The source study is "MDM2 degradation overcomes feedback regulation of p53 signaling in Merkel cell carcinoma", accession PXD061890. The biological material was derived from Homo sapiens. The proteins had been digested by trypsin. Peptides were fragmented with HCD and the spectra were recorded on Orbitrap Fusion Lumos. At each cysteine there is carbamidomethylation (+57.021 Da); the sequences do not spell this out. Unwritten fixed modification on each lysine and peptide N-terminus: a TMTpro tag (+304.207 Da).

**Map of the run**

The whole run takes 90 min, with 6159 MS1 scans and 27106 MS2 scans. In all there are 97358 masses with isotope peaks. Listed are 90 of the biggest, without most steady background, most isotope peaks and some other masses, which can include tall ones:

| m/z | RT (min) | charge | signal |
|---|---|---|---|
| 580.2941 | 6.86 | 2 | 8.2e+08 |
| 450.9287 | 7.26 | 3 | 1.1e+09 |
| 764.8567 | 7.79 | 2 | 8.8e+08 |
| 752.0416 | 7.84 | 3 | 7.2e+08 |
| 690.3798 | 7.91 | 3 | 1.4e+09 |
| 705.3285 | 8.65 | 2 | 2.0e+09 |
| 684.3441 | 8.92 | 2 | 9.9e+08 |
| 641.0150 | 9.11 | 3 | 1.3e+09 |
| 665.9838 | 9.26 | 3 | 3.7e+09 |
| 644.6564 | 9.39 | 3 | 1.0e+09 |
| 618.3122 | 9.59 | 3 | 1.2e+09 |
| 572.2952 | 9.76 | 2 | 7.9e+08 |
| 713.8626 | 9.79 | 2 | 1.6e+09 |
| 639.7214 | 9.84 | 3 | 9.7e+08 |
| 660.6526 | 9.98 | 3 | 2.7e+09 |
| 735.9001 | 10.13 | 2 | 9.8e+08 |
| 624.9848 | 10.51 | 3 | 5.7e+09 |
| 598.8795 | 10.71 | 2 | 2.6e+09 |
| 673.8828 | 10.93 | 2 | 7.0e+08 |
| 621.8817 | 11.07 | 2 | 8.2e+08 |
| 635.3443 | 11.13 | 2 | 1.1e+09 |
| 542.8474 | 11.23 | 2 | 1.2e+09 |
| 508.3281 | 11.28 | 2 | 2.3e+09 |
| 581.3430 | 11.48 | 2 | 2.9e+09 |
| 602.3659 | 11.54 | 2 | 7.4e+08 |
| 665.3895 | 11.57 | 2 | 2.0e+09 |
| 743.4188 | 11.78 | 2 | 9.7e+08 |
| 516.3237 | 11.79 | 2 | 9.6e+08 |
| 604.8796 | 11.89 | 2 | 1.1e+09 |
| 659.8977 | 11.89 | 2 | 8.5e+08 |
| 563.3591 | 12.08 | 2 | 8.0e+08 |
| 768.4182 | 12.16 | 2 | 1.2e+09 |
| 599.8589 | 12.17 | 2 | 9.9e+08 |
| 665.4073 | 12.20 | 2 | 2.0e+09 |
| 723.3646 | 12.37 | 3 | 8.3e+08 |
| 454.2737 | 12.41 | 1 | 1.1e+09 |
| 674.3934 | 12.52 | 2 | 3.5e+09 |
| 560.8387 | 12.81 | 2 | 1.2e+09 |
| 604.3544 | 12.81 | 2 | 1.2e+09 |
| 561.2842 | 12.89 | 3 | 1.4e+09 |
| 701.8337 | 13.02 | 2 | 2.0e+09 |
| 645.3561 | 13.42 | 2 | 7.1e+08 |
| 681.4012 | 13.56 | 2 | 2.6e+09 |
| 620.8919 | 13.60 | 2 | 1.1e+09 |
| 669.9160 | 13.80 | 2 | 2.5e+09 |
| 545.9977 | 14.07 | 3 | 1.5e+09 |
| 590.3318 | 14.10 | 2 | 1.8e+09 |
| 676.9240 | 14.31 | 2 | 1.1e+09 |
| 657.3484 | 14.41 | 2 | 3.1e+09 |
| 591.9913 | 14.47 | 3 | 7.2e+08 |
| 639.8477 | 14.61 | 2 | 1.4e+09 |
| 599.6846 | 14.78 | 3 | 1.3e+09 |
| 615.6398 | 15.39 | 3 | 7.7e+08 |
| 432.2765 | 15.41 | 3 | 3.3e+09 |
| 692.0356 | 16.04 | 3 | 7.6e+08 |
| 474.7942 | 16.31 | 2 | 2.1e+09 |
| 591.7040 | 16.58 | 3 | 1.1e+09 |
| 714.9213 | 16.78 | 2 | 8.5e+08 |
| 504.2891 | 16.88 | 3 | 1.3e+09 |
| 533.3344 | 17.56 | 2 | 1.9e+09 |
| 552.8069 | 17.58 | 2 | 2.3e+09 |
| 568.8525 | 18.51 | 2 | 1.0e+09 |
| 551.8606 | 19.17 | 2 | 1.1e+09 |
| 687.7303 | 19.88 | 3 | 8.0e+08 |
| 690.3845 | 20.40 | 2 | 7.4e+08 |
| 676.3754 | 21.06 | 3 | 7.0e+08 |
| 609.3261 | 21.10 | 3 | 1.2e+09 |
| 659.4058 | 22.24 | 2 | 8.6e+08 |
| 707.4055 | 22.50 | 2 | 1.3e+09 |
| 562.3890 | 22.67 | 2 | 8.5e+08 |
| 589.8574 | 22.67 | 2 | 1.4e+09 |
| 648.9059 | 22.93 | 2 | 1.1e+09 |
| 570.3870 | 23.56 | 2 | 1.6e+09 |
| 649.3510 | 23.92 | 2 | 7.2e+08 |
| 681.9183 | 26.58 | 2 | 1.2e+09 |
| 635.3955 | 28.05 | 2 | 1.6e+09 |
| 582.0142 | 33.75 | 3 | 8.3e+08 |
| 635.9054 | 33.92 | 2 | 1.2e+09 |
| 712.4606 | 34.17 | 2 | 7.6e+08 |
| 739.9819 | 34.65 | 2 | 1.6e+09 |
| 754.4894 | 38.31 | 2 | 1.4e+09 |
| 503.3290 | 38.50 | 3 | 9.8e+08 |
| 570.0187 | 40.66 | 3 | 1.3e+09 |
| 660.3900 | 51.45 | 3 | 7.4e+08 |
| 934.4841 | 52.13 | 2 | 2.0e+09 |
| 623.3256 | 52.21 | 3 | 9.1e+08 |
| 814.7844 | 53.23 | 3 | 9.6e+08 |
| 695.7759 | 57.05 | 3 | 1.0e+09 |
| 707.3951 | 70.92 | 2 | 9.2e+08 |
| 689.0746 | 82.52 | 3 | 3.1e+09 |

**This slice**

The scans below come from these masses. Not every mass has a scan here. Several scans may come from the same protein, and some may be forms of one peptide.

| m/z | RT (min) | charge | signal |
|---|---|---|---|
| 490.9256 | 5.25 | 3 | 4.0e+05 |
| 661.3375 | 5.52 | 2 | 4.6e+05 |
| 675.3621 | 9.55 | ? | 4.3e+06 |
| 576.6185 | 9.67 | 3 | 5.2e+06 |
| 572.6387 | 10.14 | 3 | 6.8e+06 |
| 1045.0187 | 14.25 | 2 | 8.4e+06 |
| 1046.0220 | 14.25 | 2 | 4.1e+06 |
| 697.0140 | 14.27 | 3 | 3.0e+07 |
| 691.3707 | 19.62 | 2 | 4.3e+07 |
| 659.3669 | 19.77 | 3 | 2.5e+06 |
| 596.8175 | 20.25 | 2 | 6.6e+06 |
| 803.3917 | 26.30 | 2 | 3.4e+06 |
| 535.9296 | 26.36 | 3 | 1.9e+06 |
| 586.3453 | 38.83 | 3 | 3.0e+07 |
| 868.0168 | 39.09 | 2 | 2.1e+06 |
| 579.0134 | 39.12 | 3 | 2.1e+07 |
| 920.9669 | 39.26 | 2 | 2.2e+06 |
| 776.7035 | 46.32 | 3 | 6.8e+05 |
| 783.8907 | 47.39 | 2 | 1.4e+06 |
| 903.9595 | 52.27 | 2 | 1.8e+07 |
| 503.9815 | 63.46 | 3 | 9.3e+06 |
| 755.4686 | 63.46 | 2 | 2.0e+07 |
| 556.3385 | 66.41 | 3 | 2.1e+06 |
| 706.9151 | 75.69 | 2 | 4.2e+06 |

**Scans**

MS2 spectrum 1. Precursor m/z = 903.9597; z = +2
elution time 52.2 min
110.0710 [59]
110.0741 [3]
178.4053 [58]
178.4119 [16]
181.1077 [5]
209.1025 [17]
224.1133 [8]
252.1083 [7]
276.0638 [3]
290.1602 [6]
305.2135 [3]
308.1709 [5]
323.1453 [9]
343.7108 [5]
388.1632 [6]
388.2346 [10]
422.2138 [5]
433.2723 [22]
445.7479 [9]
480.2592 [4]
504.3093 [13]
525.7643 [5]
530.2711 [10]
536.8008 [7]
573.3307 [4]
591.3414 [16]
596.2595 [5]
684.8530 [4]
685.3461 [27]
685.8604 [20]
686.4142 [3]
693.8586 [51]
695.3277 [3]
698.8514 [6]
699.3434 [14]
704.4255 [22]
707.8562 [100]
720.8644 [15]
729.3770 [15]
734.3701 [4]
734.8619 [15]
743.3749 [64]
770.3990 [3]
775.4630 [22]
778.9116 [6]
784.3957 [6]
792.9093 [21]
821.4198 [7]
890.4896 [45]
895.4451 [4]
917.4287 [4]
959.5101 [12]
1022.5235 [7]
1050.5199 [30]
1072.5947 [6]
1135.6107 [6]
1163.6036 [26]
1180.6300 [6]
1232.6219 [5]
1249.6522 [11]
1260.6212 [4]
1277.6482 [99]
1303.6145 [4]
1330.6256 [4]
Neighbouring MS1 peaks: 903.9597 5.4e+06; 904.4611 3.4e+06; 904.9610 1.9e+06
Fragment assignments:
110.0710: imm H
181.1077: internal HA-CO
209.1025: internal HA
224.1133: internal NH-CO
252.1083: internal NH
276.0638: internal DC
305.2135: whole tag
308.1709: internal HAV
323.1453: internal NHA
388.1632: internal CLN
422.2138: internal NHAV
433.2723: b1
504.3093: b2
530.2711: y5
573.3307: b3-H2O
591.3414: b3
686.4142: b4-H2O
698.8514: b10-H2O++
699.3434: b10-NH3++
704.4255: b4
707.8562: b10++
734.3701: b11-H2O++
734.8619: b11-NH3++
743.3749: b11++
775.4630: b5
784.3957: b12-NH3++
792.9093: b12++
821.4198: b13++
890.4896: b6
895.4451: precursor-NH3++
917.4287: y8
1022.5235: a7
1050.5199: b7
1135.6107: a8
1163.6036: b8
1249.6522: a9
1260.6212: b9-NH3
1277.6482: b9
1303.6145: y12
Proposed sequence: QASLADCLNHAVGF
How sure: very strong, 99%
Competing matches: none
Source protein: Exportin-T (XPOT, O43592)

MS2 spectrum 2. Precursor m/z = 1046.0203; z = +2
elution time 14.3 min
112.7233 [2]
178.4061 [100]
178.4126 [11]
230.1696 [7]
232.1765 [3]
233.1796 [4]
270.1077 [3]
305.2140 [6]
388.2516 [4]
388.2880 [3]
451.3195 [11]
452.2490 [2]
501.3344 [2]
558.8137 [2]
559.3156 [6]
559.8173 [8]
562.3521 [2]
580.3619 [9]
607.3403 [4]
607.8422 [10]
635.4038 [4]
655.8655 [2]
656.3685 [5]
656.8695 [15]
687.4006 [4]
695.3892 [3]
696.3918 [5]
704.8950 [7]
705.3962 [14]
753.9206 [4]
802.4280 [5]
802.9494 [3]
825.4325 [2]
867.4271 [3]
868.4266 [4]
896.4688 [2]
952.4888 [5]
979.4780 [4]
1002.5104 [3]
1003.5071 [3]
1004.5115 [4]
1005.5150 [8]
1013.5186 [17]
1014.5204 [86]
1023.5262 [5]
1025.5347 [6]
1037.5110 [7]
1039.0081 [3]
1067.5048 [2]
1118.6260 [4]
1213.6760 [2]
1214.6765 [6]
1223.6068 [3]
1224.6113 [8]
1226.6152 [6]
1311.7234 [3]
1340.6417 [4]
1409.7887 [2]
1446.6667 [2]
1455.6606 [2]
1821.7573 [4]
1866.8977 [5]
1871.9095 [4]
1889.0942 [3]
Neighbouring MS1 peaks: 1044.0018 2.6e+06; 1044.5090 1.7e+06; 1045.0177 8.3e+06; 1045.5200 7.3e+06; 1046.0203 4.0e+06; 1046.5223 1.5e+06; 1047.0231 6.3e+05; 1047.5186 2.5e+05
Fragment assignments:
305.2140: whole tag
451.3195: y1
452.2490: b1
501.3344: b2-CH4SO
562.3521: y2-H2O
580.3619: y2
687.4006: b4-CH4SO
695.3892: y3
696.3918: y3 13C
802.4280: b5-CH4SO
952.4888: y6
1002.5104: b7-CH4SO
1003.5071: b7-CH4SO 13C
1004.5115: b7-CH4SO 13C2
1005.5150: y7-H2O
1023.5262: y7
1223.6068: y9
1224.6113: y9 13C
Proposed sequence: M(ox)LADDAEAGAEDEK via the M+2 peak
How sure: strong, 90%
Competing matches: none
Source protein: Zinc finger CCCH domain-containing protein 4 (ZC3H4, Q9UPT8)

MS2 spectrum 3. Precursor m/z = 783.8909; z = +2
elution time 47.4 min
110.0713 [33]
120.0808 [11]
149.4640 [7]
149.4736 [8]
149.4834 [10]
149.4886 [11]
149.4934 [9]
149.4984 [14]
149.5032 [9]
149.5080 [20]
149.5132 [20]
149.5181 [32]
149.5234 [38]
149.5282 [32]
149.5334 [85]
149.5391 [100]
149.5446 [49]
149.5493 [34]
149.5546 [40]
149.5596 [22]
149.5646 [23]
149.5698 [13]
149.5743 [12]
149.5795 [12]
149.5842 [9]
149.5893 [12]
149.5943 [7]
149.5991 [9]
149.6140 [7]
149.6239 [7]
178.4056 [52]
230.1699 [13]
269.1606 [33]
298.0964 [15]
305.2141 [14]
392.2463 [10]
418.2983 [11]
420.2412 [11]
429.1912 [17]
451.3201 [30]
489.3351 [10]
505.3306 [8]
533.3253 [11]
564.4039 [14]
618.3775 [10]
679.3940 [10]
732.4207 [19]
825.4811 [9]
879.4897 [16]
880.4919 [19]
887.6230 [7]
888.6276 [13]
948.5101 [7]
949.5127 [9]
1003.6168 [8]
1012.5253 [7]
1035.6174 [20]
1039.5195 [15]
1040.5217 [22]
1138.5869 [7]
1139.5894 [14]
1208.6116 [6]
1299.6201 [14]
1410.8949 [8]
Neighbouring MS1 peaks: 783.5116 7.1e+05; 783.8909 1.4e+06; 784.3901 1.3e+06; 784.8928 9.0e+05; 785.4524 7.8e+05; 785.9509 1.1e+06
Fragment assignments:
110.0713: imm H
120.0808: imm F
269.1606: y2
305.2141: whole tag
418.2983: b1
429.1912: y3
489.3351: b2
618.3775: b3
732.4207: b4
879.4897: b5
1039.5195: b6
1138.5869: b7
Proposed sequence: LAENFCVCHL
How sure: strong, 95%
Competing matches: none
Source protein: Adenylate kinase 2, mitochondrial (AK2, P54819)

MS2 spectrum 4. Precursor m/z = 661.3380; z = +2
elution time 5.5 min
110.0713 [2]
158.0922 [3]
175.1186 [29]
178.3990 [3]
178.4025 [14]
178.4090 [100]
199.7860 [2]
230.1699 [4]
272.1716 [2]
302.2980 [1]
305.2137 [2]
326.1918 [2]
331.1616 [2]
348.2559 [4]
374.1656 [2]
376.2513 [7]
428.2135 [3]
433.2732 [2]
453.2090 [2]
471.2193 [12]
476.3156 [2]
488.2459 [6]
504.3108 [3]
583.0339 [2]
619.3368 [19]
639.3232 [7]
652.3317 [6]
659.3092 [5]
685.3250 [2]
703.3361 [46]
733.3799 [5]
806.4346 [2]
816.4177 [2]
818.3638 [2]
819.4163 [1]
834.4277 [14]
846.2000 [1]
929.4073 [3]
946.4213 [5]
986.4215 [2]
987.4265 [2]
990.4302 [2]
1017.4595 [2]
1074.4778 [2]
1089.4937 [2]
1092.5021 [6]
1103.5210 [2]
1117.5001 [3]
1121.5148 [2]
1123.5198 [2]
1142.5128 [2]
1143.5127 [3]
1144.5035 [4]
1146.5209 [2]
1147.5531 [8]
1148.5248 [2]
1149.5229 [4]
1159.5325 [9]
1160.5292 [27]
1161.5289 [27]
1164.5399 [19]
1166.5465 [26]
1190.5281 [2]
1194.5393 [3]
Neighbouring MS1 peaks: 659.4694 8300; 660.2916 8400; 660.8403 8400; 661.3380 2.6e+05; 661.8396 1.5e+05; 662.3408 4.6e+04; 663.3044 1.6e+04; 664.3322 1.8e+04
Fragment assignments:
158.0922: y1-NH3
175.1186: y1
305.2137: whole tag
348.2559: a1
374.1656: y3-NH3
376.2513: b1
433.2732: b2
471.2193: y4-NH3
476.3156: a3
488.2459: y4
504.3108: b3
619.3368: b4
652.3317: precursor-H2O++
685.3250: y7-H2O
703.3361: y7
733.3799: b6
806.4346: a7
816.4177: b7-H2O
818.3638: y8
834.4277: b7
946.4213: y10
1147.5531: b10
Proposed sequence: AGADGGTPTDR
How sure: very strong, 99%
Competing matches: none
Source protein: Zinc finger CCCH domain-containing protein 4 (ZC3H4, Q9UPT8)

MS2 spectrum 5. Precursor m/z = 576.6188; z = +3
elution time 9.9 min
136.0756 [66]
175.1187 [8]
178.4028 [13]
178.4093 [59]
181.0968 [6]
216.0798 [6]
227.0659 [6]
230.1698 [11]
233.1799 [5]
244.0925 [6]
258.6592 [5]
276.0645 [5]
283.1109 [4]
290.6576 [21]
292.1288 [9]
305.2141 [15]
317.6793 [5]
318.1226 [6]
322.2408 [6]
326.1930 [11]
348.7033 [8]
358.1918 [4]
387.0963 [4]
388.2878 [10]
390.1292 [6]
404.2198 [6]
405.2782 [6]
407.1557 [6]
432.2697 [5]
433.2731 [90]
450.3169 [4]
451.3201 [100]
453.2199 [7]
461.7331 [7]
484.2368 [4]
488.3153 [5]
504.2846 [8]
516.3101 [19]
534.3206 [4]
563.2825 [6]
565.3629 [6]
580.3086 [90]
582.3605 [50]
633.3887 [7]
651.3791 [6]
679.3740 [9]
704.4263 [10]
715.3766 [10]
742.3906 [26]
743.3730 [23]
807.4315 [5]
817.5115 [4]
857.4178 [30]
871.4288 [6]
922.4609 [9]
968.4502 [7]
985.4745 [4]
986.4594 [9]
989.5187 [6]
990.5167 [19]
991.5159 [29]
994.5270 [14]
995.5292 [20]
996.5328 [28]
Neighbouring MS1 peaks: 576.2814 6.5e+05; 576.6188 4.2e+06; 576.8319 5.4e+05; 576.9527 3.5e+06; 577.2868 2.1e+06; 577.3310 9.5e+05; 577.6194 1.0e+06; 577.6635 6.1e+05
Fragment assignments:
136.0756: imm Y
244.0925: internal QD
276.0645: internal DC
292.1288: internal YQ
305.2141: whole tag
405.2782: a1
407.1557: internal YQD
433.2731: b1
451.3201: y1
484.2368: y5-H2O++
516.3101: b2-CH4SO
563.2825: b2-NH3
580.3086: b2
582.3605: y2
679.3740: b3-CH4SO
715.3766: a3
742.3906: y3
743.3730: b3
807.4315: b4-CH4SO
857.4178: y4
871.4288: b4
922.4609: b5-CH4SO
968.4502: b5-H2O
985.4745: y5
986.4594: b5
Proposed sequence: QM(ox)YQDCMK
How sure: very strong, 99%
Competing matches: none
Source protein: Probable E3 ubiquitin-protein ligase IRF2BPL (IRF2BPL, Q9H1B7)

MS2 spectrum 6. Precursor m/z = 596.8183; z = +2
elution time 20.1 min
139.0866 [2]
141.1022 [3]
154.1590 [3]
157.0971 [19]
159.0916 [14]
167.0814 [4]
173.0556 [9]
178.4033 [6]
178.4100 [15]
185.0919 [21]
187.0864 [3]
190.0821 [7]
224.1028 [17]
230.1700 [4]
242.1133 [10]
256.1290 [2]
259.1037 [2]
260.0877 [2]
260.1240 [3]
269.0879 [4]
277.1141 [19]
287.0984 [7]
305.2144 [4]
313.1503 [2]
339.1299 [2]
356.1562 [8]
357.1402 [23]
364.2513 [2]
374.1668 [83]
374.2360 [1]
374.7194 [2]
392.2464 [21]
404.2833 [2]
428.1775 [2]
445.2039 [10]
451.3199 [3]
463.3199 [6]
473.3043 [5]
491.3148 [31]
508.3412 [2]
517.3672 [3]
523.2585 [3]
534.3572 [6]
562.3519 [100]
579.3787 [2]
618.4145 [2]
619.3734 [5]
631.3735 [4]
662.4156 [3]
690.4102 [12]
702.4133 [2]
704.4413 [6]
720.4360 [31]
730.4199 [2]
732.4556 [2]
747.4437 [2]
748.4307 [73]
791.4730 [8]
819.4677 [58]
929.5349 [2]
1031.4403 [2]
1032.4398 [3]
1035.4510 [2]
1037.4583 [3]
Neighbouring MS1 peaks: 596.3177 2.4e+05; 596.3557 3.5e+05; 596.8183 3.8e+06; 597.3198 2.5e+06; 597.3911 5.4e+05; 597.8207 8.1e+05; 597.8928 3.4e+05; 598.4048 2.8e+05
Fragment assignments:
157.0971: internal PS-CO
159.0916: imm W
167.0814: internal PS-H2O
173.0556: y2-NH3
185.0919: internal PS
190.0821: y2
224.1028: internal PSG-H2O
242.1133: internal PSG
256.1290: internal APS
259.1037: y3-H2O
260.0877: y3-NH3
277.1141: y3
305.2144: whole tag
313.1503: internal APSG
356.1562: y4-H2O
357.1402: y4-NH3
364.2513: a1
374.1668: y4
392.2464: b1
428.1775: y5-NH3
445.2039: y5
463.3199: a2
473.3043: b2-H2O
491.3148: b2
534.3572: a3
562.3519: b3
720.4360: a4
730.4199: b4-H2O
748.4307: b4
791.4730: a5
819.4677: b5
Proposed sequence: SVAWAPSGN
How sure: very strong, 99%
Competing matches: none
Source protein: Probable cytosolic iron-sulfur protein assembly protein CIAO1 (CIAO1, O76071)

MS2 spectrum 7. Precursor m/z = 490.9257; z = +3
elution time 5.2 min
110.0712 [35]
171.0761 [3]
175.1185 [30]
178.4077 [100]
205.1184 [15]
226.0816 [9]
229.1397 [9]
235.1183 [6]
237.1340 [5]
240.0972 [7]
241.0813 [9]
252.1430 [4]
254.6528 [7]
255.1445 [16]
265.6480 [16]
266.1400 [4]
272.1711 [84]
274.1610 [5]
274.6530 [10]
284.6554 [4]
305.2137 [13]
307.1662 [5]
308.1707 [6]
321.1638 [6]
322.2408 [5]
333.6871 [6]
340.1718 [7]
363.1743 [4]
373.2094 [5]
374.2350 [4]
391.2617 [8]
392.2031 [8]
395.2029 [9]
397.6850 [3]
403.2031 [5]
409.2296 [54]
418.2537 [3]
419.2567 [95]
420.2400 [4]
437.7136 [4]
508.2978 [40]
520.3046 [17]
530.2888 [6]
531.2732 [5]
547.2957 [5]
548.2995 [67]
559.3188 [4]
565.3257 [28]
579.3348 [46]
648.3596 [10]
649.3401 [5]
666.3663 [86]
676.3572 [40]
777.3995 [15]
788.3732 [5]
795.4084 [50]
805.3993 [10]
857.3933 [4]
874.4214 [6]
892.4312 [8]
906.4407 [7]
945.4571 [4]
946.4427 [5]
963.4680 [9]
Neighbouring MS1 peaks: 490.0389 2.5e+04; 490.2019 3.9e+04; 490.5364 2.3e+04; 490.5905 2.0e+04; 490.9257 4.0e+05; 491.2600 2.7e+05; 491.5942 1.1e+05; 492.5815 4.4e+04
Fragment assignments:
110.0712: imm H
175.1185: y1
205.1184: y3++
235.1183: internal HP
237.1340: internal VH
254.6528: y4++
255.1445: y2-NH3
272.1711: y2
305.2137: whole tag
308.1707: internal AVH
333.6871: y6++
391.2617: a1
392.2031: y3-NH3
395.2029: internal SAVH
409.2296: y3
419.2567: b1
508.2978: y4
520.3046: a2
530.2888: b2-H2O
531.2732: b2-NH3
548.2995: b2
579.3348: y5
648.3596: a3
649.3401: y6-NH3
666.3663: y6
676.3572: b3
777.3995: y7-H2O
788.3732: b4-NH3
795.4084: y7
805.3993: b4
874.4214: b5-H2O
892.4312: b5
906.4407: y8-NH3
945.4571: b6-H2O
946.4427: b6-NH3
963.4680: b6
Proposed sequence: NEQESAVHPR
How sure: very strong, 99%
Competing matches: none
Source protein: Drebrin-like protein (DBNL, Q9UJU6)

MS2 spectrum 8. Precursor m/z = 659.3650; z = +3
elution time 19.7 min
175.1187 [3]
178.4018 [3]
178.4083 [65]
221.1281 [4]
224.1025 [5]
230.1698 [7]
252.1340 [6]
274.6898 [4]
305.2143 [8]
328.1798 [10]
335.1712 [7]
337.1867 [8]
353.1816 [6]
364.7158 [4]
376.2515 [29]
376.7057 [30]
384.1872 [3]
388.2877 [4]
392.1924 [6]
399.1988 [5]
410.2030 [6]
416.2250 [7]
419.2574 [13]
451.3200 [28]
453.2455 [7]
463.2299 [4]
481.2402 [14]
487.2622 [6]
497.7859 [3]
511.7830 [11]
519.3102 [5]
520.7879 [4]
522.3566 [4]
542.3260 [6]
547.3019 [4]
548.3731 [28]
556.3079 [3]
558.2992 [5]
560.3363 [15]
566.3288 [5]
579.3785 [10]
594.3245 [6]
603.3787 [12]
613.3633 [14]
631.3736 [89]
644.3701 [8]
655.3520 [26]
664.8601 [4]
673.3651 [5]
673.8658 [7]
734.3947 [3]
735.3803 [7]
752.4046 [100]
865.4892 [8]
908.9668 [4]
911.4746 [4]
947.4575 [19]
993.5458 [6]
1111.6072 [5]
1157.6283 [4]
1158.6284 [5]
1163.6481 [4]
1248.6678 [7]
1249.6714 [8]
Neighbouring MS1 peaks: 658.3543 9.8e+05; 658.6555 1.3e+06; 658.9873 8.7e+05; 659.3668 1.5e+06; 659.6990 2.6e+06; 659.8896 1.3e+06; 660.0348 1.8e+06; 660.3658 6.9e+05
Fragment assignments:
175.1187: y1
252.1340: internal PPG
305.2143: whole tag
328.1798: y7++
337.1867: internal PPAA
353.1816: internal PSAP
376.2515: b1
376.7057: y8++
384.1872: internal PGTGA
399.1988: y4-NH3
410.2030: internal PPGTG
416.2250: y4
481.2402: internal PPGTGA
487.2622: y5
542.3260: b3-H2O
558.2992: y6
560.3363: b3
603.3787: a4
613.3633: b4-H2O
631.3736: b4
655.3520: y7
673.3651: y15++
673.8658: y15++ 13C
734.3947: y8-H2O
735.3803: y8-NH3
752.4046: y8
865.4892: y9
993.5458: y11
1111.6072: b10
1248.6678: y14
1249.6714: y14 13C
Proposed sequence: APSAPPGTGALPPAAPSGR
How sure: very strong, 99%
Competing matches: none
Source protein: Probable E3 ubiquitin-protein ligase IRF2BPL (IRF2BPL, Q9H1B7)

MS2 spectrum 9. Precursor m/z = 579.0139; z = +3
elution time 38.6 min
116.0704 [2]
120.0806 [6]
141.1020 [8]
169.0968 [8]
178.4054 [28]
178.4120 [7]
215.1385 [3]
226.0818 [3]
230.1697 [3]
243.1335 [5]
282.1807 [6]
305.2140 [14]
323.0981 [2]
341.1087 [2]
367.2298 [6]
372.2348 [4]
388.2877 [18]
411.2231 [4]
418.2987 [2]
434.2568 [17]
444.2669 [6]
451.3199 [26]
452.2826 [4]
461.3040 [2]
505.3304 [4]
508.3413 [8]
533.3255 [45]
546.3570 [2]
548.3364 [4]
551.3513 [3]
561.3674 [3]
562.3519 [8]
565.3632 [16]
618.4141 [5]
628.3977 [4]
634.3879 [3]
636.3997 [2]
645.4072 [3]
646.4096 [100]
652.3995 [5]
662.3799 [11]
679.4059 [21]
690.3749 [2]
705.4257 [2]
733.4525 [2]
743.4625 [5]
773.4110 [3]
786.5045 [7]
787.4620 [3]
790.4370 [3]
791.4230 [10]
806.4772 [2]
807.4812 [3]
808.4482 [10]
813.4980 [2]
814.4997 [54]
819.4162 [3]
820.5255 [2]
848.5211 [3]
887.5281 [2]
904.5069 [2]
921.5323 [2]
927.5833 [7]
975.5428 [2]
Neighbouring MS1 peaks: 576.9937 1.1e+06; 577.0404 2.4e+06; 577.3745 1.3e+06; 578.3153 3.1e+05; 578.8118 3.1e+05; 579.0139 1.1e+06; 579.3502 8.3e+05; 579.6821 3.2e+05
Fragment assignments:
141.1020: internal PA-CO
169.0968: internal PA
215.1385: internal LE-CO
243.1335: internal LE
282.1807: internal LPA
305.2140: whole tag
411.2231: internal PALE
434.2568: b1
451.3199: y1
505.3304: a2
533.3255: b2
548.3364: y2-NH3
565.3632: y2
618.4141: a3
628.3977: b3-H2O
646.4096: b3
662.3799: y3-NH3
679.4059: y3
743.4625: b4
786.5045: a5
790.4370: y4-H2O
791.4230: y4-NH3
808.4482: y4
814.4997: b5
904.5069: y5-NH3
921.5323: y5
927.5833: b6
975.5428: y6-NH3
Proposed sequence: EVLPALENNK
How sure: very strong, 99%
Competing matches: none
Source protein: Prefoldin subunit 2 (PFDN2, Q9UHV9)

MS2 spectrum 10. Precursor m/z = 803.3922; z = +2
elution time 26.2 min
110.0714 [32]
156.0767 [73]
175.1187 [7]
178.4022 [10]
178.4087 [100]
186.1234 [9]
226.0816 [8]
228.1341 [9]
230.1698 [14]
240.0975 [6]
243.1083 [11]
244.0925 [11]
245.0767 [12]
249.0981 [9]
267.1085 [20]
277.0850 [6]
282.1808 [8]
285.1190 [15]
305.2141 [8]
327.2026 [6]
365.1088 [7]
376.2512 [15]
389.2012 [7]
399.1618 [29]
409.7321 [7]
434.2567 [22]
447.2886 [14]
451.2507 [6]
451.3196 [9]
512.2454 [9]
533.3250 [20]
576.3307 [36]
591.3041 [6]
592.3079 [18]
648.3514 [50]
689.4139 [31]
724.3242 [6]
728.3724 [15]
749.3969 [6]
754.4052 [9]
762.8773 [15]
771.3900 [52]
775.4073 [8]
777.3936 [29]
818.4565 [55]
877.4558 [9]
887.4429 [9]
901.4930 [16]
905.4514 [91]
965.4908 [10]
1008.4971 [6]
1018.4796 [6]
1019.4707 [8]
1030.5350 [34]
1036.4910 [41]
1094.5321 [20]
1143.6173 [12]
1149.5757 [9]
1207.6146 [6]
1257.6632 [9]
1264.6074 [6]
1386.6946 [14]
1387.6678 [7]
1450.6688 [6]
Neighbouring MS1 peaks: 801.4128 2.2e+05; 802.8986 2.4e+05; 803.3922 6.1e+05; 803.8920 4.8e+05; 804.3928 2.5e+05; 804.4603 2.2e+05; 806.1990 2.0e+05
Fragment assignments:
110.0714: imm H
156.0767: y1
267.1085: y2-H2O
285.1190: y2
305.2141: whole tag
376.2512: b1
399.1618: y3
447.2886: b2
512.2454: y4
576.3307: b3
689.4139: b4
724.3242: y6-CH4SO
771.3900: precursor-CH4SO++
818.4565: b5
901.4930: b6-CH4SO
965.4908: b6
1030.5350: b7-CH4SO
1094.5321: b7
1143.6173: b8-CH4SO
1207.6146: b8
1257.6632: b9-CH4SO
Proposed sequence: AAELEM(ox)ELNEH
How sure: very strong, 99%
Competing matches: none
Source protein: Prefoldin subunit 2 (PFDN2, Q9UHV9)

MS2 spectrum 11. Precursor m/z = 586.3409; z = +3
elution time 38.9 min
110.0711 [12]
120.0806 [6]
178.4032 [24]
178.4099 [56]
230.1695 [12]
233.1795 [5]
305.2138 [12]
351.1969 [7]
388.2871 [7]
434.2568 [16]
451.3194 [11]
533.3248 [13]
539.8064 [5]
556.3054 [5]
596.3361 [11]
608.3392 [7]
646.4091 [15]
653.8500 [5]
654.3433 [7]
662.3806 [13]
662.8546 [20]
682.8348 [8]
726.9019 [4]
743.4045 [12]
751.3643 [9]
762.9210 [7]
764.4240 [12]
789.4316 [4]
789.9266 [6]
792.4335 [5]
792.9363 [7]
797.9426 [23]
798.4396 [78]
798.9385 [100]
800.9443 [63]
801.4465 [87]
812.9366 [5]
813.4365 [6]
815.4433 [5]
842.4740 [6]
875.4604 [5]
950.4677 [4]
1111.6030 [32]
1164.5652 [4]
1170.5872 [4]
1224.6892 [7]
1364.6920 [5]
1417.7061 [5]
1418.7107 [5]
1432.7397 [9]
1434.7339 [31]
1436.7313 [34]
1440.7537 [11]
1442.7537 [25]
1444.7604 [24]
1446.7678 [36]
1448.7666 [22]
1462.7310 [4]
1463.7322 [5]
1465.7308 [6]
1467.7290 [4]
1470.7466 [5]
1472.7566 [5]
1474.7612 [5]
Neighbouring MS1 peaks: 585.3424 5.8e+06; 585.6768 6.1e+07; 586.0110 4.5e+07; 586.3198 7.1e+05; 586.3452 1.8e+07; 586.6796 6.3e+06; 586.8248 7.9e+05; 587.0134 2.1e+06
Fragment assignments:
305.2138: whole tag
434.2568: b1
451.3194: y1
533.3248: b2
556.3054: y7++
646.4091: b3
662.3806: y9++
1111.6030: y7
1224.6892: y8
Proposed sequence: EVLPALENNK with a sodium ion in place of a proton (+21.982 Da); the site is not settled
How sure: very weak, 35%
Competing matches: none
Source protein: Prefoldin subunit 2 (PFDN2, Q9UHV9), if the peptide is right

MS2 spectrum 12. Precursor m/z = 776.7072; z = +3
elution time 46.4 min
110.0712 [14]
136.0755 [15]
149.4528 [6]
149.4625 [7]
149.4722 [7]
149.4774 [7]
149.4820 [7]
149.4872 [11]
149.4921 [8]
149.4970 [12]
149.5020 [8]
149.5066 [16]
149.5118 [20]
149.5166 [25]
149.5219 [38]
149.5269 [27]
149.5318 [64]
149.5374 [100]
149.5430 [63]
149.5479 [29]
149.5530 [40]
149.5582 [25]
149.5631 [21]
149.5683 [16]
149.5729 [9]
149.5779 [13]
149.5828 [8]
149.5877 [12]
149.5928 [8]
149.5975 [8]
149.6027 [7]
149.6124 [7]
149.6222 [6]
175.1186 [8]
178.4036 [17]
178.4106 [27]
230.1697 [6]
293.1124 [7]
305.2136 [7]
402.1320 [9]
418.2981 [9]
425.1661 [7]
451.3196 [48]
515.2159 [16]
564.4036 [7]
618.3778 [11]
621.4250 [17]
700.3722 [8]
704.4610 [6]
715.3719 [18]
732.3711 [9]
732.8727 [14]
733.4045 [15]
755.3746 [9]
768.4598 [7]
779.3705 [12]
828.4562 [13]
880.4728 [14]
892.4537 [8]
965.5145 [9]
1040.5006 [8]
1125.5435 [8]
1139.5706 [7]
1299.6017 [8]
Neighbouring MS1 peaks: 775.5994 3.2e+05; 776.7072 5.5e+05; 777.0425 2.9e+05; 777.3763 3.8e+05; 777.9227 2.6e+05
Fragment assignments:
110.0712: imm H
175.1186: y1
305.2136: whole tag
418.2981: b1
618.3778: b3
715.3719: y7-CH4SO
733.4045: b4
755.3746: precursor-CH4SO+++
779.3705: y7
828.4562: y8-CH4SO
880.4728: b5
892.4537: y8
965.5145: y9-CH4SO
1040.5006: b6
1125.5435: y10-CH4SO
1139.5706: b7
1299.6017: b8
Proposed sequence: LAEN(deam)FCVCHLATGDM(ox)LR
How sure: strong, 85%
Competing matches: none
Source protein: Adenylate kinase 2, mitochondrial (AK2, P54819)

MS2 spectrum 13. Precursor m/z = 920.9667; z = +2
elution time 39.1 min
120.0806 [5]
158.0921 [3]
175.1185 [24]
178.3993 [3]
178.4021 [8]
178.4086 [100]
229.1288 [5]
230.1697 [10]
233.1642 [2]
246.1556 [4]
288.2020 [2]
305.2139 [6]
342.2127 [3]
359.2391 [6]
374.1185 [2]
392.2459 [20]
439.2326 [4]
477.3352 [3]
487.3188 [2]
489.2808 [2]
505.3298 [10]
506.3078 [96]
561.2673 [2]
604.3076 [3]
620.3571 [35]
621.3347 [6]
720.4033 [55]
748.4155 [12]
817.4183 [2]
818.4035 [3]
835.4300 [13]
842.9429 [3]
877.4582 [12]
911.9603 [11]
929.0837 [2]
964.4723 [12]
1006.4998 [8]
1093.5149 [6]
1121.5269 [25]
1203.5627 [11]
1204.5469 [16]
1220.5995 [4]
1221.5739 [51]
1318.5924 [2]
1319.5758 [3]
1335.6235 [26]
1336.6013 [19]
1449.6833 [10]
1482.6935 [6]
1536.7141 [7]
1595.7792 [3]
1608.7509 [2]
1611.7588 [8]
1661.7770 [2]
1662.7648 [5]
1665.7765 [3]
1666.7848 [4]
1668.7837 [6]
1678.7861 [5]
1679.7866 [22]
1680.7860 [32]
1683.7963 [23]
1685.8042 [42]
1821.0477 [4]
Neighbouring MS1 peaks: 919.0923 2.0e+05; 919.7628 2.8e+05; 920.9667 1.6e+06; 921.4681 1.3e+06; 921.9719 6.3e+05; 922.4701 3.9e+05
Fragment assignments:
120.0806: imm F
158.0921: y1-NH3
175.1185: y1
229.1288: y2-NH3
246.1556: y2
305.2139: whole tag
342.2127: y3-NH3
359.2391: y3
374.1185: internal EED
392.2459: b1
477.3352: a2
487.3188: b2-H2O
489.2808: y4-NH3
505.3298: b2
506.3078: y4
604.3076: y5-NH3
620.3571: b3
621.3347: y5
720.4033: y6
748.4155: b4
817.4183: y7-H2O
818.4035: y7-NH3
835.4300: y7
877.4582: b5
911.9603: precursor-H2O++
964.4723: y8
1006.4998: b6
1093.5149: y9
1121.5269: b7
1203.5627: b8-NH3
1204.5469: y10-NH3
1220.5995: b8
1221.5739: y10
1318.5924: b9-NH3
1319.5758: y11-NH3
1335.6235: b9
1336.6013: y11
1449.6833: y12
1482.6935: b10
1595.7792: b11
Proposed sequence: SIDQEEDVDFLAR
How sure: very strong, 99%
Competing matches: none
Source protein: Exportin-T (XPOT, O43592)

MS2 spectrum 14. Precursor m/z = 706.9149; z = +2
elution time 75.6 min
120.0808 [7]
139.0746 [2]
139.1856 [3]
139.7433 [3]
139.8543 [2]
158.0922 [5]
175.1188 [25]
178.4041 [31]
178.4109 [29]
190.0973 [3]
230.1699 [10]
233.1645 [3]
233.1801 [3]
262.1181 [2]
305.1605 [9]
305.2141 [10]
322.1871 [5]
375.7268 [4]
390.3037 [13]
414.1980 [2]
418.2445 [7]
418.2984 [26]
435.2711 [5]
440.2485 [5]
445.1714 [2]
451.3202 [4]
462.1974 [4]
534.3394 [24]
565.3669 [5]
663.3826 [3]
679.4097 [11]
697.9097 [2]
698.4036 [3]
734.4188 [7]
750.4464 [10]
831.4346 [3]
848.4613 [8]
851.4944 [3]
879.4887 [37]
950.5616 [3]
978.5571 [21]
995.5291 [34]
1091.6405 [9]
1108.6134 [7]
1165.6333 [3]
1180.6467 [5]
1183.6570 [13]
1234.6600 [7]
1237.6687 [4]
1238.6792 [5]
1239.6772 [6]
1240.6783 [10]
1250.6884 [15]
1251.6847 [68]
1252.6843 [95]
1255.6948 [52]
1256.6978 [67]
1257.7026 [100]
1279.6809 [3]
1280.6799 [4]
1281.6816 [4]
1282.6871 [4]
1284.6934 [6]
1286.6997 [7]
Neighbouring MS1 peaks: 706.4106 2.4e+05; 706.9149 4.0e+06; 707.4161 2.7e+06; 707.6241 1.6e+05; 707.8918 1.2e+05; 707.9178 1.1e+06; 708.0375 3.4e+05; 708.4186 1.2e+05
Fragment assignments:
120.0808: imm F
158.0922: y1-NH3
175.1188: y1
305.1605: y2-NH3
305.2141: whole tag
322.1871: y2
390.3037: a1
414.1980: internal NAEV
418.2445: y3-NH3
418.2984: b1
435.2711: y3
462.1974: internal FNAE
534.3394: y4
565.3669: b2
663.3826: y5
679.4097: b3
697.9097: precursor-H2O++
698.4036: precursor-NH3++
734.4188: y6
750.4464: b4
831.4346: y7-NH3
848.4613: y7
851.4944: a5
879.4887: b5
950.5616: a6
978.5571: b6
995.5291: y8
1091.6405: b7
Proposed sequence: IFNAEVLFR
How sure: very strong, 99%
Competing matches: none
Source protein: Developmentally-regulated GTP-binding protein 2 (DRG2, P55039)

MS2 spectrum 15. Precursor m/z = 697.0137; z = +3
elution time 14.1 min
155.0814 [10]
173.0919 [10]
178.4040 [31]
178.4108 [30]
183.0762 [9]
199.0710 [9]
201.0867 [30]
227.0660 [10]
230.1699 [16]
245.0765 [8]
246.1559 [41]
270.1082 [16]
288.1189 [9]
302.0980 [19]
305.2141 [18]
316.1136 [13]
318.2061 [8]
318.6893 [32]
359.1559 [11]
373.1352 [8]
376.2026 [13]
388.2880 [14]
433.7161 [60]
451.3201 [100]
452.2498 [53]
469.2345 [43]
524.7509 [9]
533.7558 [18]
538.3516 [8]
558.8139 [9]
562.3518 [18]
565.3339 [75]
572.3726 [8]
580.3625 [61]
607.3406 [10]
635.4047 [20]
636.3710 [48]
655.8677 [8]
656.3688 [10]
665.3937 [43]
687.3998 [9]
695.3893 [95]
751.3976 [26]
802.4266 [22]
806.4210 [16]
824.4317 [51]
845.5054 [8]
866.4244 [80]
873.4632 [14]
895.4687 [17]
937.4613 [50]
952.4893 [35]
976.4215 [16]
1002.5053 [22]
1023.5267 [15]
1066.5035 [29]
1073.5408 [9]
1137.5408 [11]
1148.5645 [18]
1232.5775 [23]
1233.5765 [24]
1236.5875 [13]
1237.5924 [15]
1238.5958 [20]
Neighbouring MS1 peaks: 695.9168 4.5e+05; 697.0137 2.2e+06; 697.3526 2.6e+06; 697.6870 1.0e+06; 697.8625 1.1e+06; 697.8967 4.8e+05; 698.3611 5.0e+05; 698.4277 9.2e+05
Fragment assignments:
173.0919: internal AE-CO
183.0762: internal AE-H2O
201.0867: internal AE
227.0660: internal ED-H2O
245.0765: internal ED
302.0980: internal ADD
305.2141: whole tag
316.1136: internal DAE
373.1352: internal ADDA
451.3201: y1
452.2498: b1
562.3518: y2-H2O
565.3339: b2
572.3726: b3-CH4SO
580.3625: y2
636.3710: b3
687.3998: b4-CH4SO
695.3893: y3
751.3976: b4
802.4266: b5-CH4SO
806.4210: y4-H2O
824.4317: y4
866.4244: b5
873.4632: b6-CH4SO
895.4687: y5
937.4613: b6
952.4893: y6
1002.5053: b7-CH4SO
1023.5267: y7
1066.5035: b7
1073.5408: b8-CH4SO
1137.5408: b8
Proposed sequence: M(ox)LADDAEAGAEDEK
How sure: very strong, 99%
Competing matches: none
Source protein: Zinc finger CCCH domain-containing protein 4 (ZC3H4, Q9UPT8)

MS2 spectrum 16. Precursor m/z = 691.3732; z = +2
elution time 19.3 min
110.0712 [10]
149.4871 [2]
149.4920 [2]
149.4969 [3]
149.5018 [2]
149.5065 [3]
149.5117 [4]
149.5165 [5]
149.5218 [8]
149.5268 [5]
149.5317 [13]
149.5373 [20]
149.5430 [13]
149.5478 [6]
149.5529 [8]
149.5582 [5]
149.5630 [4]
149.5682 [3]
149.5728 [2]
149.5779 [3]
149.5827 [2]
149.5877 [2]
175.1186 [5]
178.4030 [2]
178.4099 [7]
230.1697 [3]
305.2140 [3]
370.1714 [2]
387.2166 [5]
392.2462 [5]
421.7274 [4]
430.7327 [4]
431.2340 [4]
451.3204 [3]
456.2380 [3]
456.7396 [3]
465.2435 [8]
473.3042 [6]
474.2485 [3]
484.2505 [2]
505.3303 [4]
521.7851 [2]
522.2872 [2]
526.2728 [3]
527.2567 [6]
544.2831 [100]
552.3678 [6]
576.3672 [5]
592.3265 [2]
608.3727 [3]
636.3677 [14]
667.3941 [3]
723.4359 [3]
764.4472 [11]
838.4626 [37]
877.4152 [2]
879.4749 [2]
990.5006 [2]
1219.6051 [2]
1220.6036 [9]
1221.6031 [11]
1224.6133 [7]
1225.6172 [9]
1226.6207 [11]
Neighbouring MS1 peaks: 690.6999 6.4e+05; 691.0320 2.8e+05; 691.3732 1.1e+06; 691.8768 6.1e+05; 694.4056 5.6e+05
Fragment assignments:
175.1186: y1
305.2140: whole tag
370.1714: internal PSGQ
392.2462: b1
505.3303: b2
526.2728: y5-H2O
527.2567: y5-NH3
544.2831: y5
576.3672: b3
723.4359: b4
838.4626: b5
877.4152: y8
990.5006: y9
Proposed sequence: SLAFDPSGQR
How sure: very strong, 99%
Competing matches: none
Source protein: Probable cytosolic iron-sulfur protein assembly protein CIAO1 (CIAO1, O76071)

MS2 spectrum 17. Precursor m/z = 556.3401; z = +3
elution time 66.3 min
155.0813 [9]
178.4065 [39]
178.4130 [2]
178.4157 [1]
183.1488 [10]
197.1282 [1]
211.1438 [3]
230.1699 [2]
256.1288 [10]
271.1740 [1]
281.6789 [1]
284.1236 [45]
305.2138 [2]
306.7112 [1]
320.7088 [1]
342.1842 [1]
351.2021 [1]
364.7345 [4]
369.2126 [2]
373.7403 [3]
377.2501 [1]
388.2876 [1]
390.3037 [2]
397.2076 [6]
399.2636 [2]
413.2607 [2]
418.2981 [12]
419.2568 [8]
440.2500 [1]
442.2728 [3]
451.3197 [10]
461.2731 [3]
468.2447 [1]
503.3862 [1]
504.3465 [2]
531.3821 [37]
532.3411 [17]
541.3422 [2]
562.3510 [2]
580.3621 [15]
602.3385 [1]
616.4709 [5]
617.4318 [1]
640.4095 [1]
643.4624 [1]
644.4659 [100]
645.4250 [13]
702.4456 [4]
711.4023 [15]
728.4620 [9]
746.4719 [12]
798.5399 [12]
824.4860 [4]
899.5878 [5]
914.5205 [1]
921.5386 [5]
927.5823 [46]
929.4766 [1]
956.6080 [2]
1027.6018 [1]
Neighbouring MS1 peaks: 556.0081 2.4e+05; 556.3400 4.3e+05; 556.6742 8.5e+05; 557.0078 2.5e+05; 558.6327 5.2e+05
Fragment assignments:
281.6789: y2-H2O++
305.2138: whole tag
342.1842: internal PLM
419.2568: b1
451.3197: y1
461.2731: y5++
504.3465: a2
532.3411: b2
562.3510: y2-H2O
580.3621: y2
617.4318: a3
645.4250: b3
711.4023: y3
728.4620: b4-H2O
746.4719: b4
824.4860: y4
921.5386: y5
956.6080: b6
Proposed sequence: NLLTPLMEK
How sure: very strong, 99%
Competing matches: none
Source protein: Exportin-T (XPOT, O43592)

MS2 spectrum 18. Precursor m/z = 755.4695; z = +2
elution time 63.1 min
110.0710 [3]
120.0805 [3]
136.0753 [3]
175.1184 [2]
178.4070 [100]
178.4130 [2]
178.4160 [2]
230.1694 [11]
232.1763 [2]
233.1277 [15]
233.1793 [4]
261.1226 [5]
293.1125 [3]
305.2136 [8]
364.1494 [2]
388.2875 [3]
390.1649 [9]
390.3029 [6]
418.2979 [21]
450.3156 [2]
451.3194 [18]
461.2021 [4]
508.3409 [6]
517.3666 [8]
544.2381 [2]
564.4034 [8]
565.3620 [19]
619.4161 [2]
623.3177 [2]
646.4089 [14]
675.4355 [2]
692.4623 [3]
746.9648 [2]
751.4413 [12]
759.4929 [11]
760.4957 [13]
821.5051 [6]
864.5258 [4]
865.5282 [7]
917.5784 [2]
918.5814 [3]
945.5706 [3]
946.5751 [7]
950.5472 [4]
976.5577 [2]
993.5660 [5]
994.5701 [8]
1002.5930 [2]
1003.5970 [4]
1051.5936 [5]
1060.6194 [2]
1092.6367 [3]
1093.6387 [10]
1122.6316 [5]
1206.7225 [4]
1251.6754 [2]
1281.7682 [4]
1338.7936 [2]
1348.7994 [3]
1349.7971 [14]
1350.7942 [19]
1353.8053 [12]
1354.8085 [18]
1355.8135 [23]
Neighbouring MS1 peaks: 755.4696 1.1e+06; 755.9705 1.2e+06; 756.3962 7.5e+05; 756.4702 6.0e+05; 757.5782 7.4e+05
Fragment assignments:
305.2136: whole tag
390.3029: a1
418.2979: b1
451.3194: y1
508.3409: y2
517.3666: b2
565.3620: y3
646.4089: b3
751.4413: y4
759.4929: b4
864.5258: y5
917.5784: a5
945.5706: b5
993.5660: y6
1002.5930: b6
1092.6367: y7
Proposed sequence: LVELWGGK
How sure: very strong, 99%
Competing matches: none
Source protein: Exportin-T (XPOT, O43592)

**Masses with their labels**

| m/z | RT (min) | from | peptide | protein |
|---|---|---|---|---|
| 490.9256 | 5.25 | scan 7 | NEQESAVHPR | DBNL |
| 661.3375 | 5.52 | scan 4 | AGADGGTPTDR | ZC3H4 |
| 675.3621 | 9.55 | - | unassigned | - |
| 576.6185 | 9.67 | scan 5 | QM(ox)YQDCMK | IRF2BPL |
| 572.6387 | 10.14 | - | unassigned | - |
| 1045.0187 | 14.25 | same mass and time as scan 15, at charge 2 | M(ox)LADDAEAGAEDEK | ZC3H4 |
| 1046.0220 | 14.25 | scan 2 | M(ox)LADDAEAGAEDEK via the M+2 peak | ZC3H4 |
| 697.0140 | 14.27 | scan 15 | M(ox)LADDAEAGAEDEK | ZC3H4 |
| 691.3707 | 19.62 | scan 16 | SLAFDPSGQR | CIAO1 |
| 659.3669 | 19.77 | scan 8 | APSAPPGTGALPPAAPSGR | IRF2BPL |
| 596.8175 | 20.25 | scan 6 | SVAWAPSGN | CIAO1 |
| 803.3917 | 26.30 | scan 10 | AAELEM(ox)ELNEH | PFDN2 |
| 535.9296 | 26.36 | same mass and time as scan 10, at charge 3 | AAELEM(ox)ELNEH | PFDN2 |
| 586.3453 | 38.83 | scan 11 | EVLPALENNK with a sodium ion in place of a proton (+21.982 Da); the site is not settled (only a guess) | PFDN2, if the peptide is right |
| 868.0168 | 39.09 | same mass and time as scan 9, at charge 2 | EVLPALENNK | PFDN2 |
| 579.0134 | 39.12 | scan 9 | EVLPALENNK | PFDN2 |
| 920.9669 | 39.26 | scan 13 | SIDQEEDVDFLAR | XPOT |
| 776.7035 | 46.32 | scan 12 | LAEN(deam)FCVCHLATGDM(ox)LR | AK2 |
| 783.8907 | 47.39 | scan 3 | LAENFCVCHL | AK2 |
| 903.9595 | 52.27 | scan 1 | QASLADCLNHAVGF | XPOT |
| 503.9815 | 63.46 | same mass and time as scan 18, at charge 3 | LVELWGGK | XPOT |
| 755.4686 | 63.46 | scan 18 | LVELWGGK | XPOT |
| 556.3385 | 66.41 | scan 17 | NLLTPLMEK | XPOT |
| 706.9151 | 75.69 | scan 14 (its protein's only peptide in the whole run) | IFNAEVLFR | DRG2 (rests on one peptide) |

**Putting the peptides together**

- Scans 1, 13, 17 and 18: 4 peptides of Exportin-T (XPOT, O43592). These scans cover residues 278-290, 619-627, 644-657 and 852-859 of its 962 residues.
- Scans 2, 4 and 15: 2 peptides of Zinc finger CCCH domain-containing protein 4 (ZC3H4, Q9UPT8). These scans cover residues 481-494 and 1204-1214 of its 1303 residues.
- Scans 3 and 12: 2 peptides of Adenylate kinase 2, mitochondrial (AK2, P54819). These scans cover residues 35-51 of its 239 residues.
- Scans 5 and 8: 2 peptides of Probable E3 ubiquitin-protein ligase IRF2BPL (IRF2BPL, Q9H1B7). These scans cover residues 440-447 and 517-535 of its 796 residues.
- Scans 6 and 16: 2 peptides of Probable cytosolic iron-sulfur protein assembly protein CIAO1 (CIAO1, O76071). These scans cover residues 110-118 and 199-208 of its 339 residues.
- Scans 9 and 10: 2 peptides of Prefoldin subunit 2 (PFDN2, Q9UHV9). These scans cover residues 44-54 and 85-94 of its 154 residues. Scan 11 may belong here too.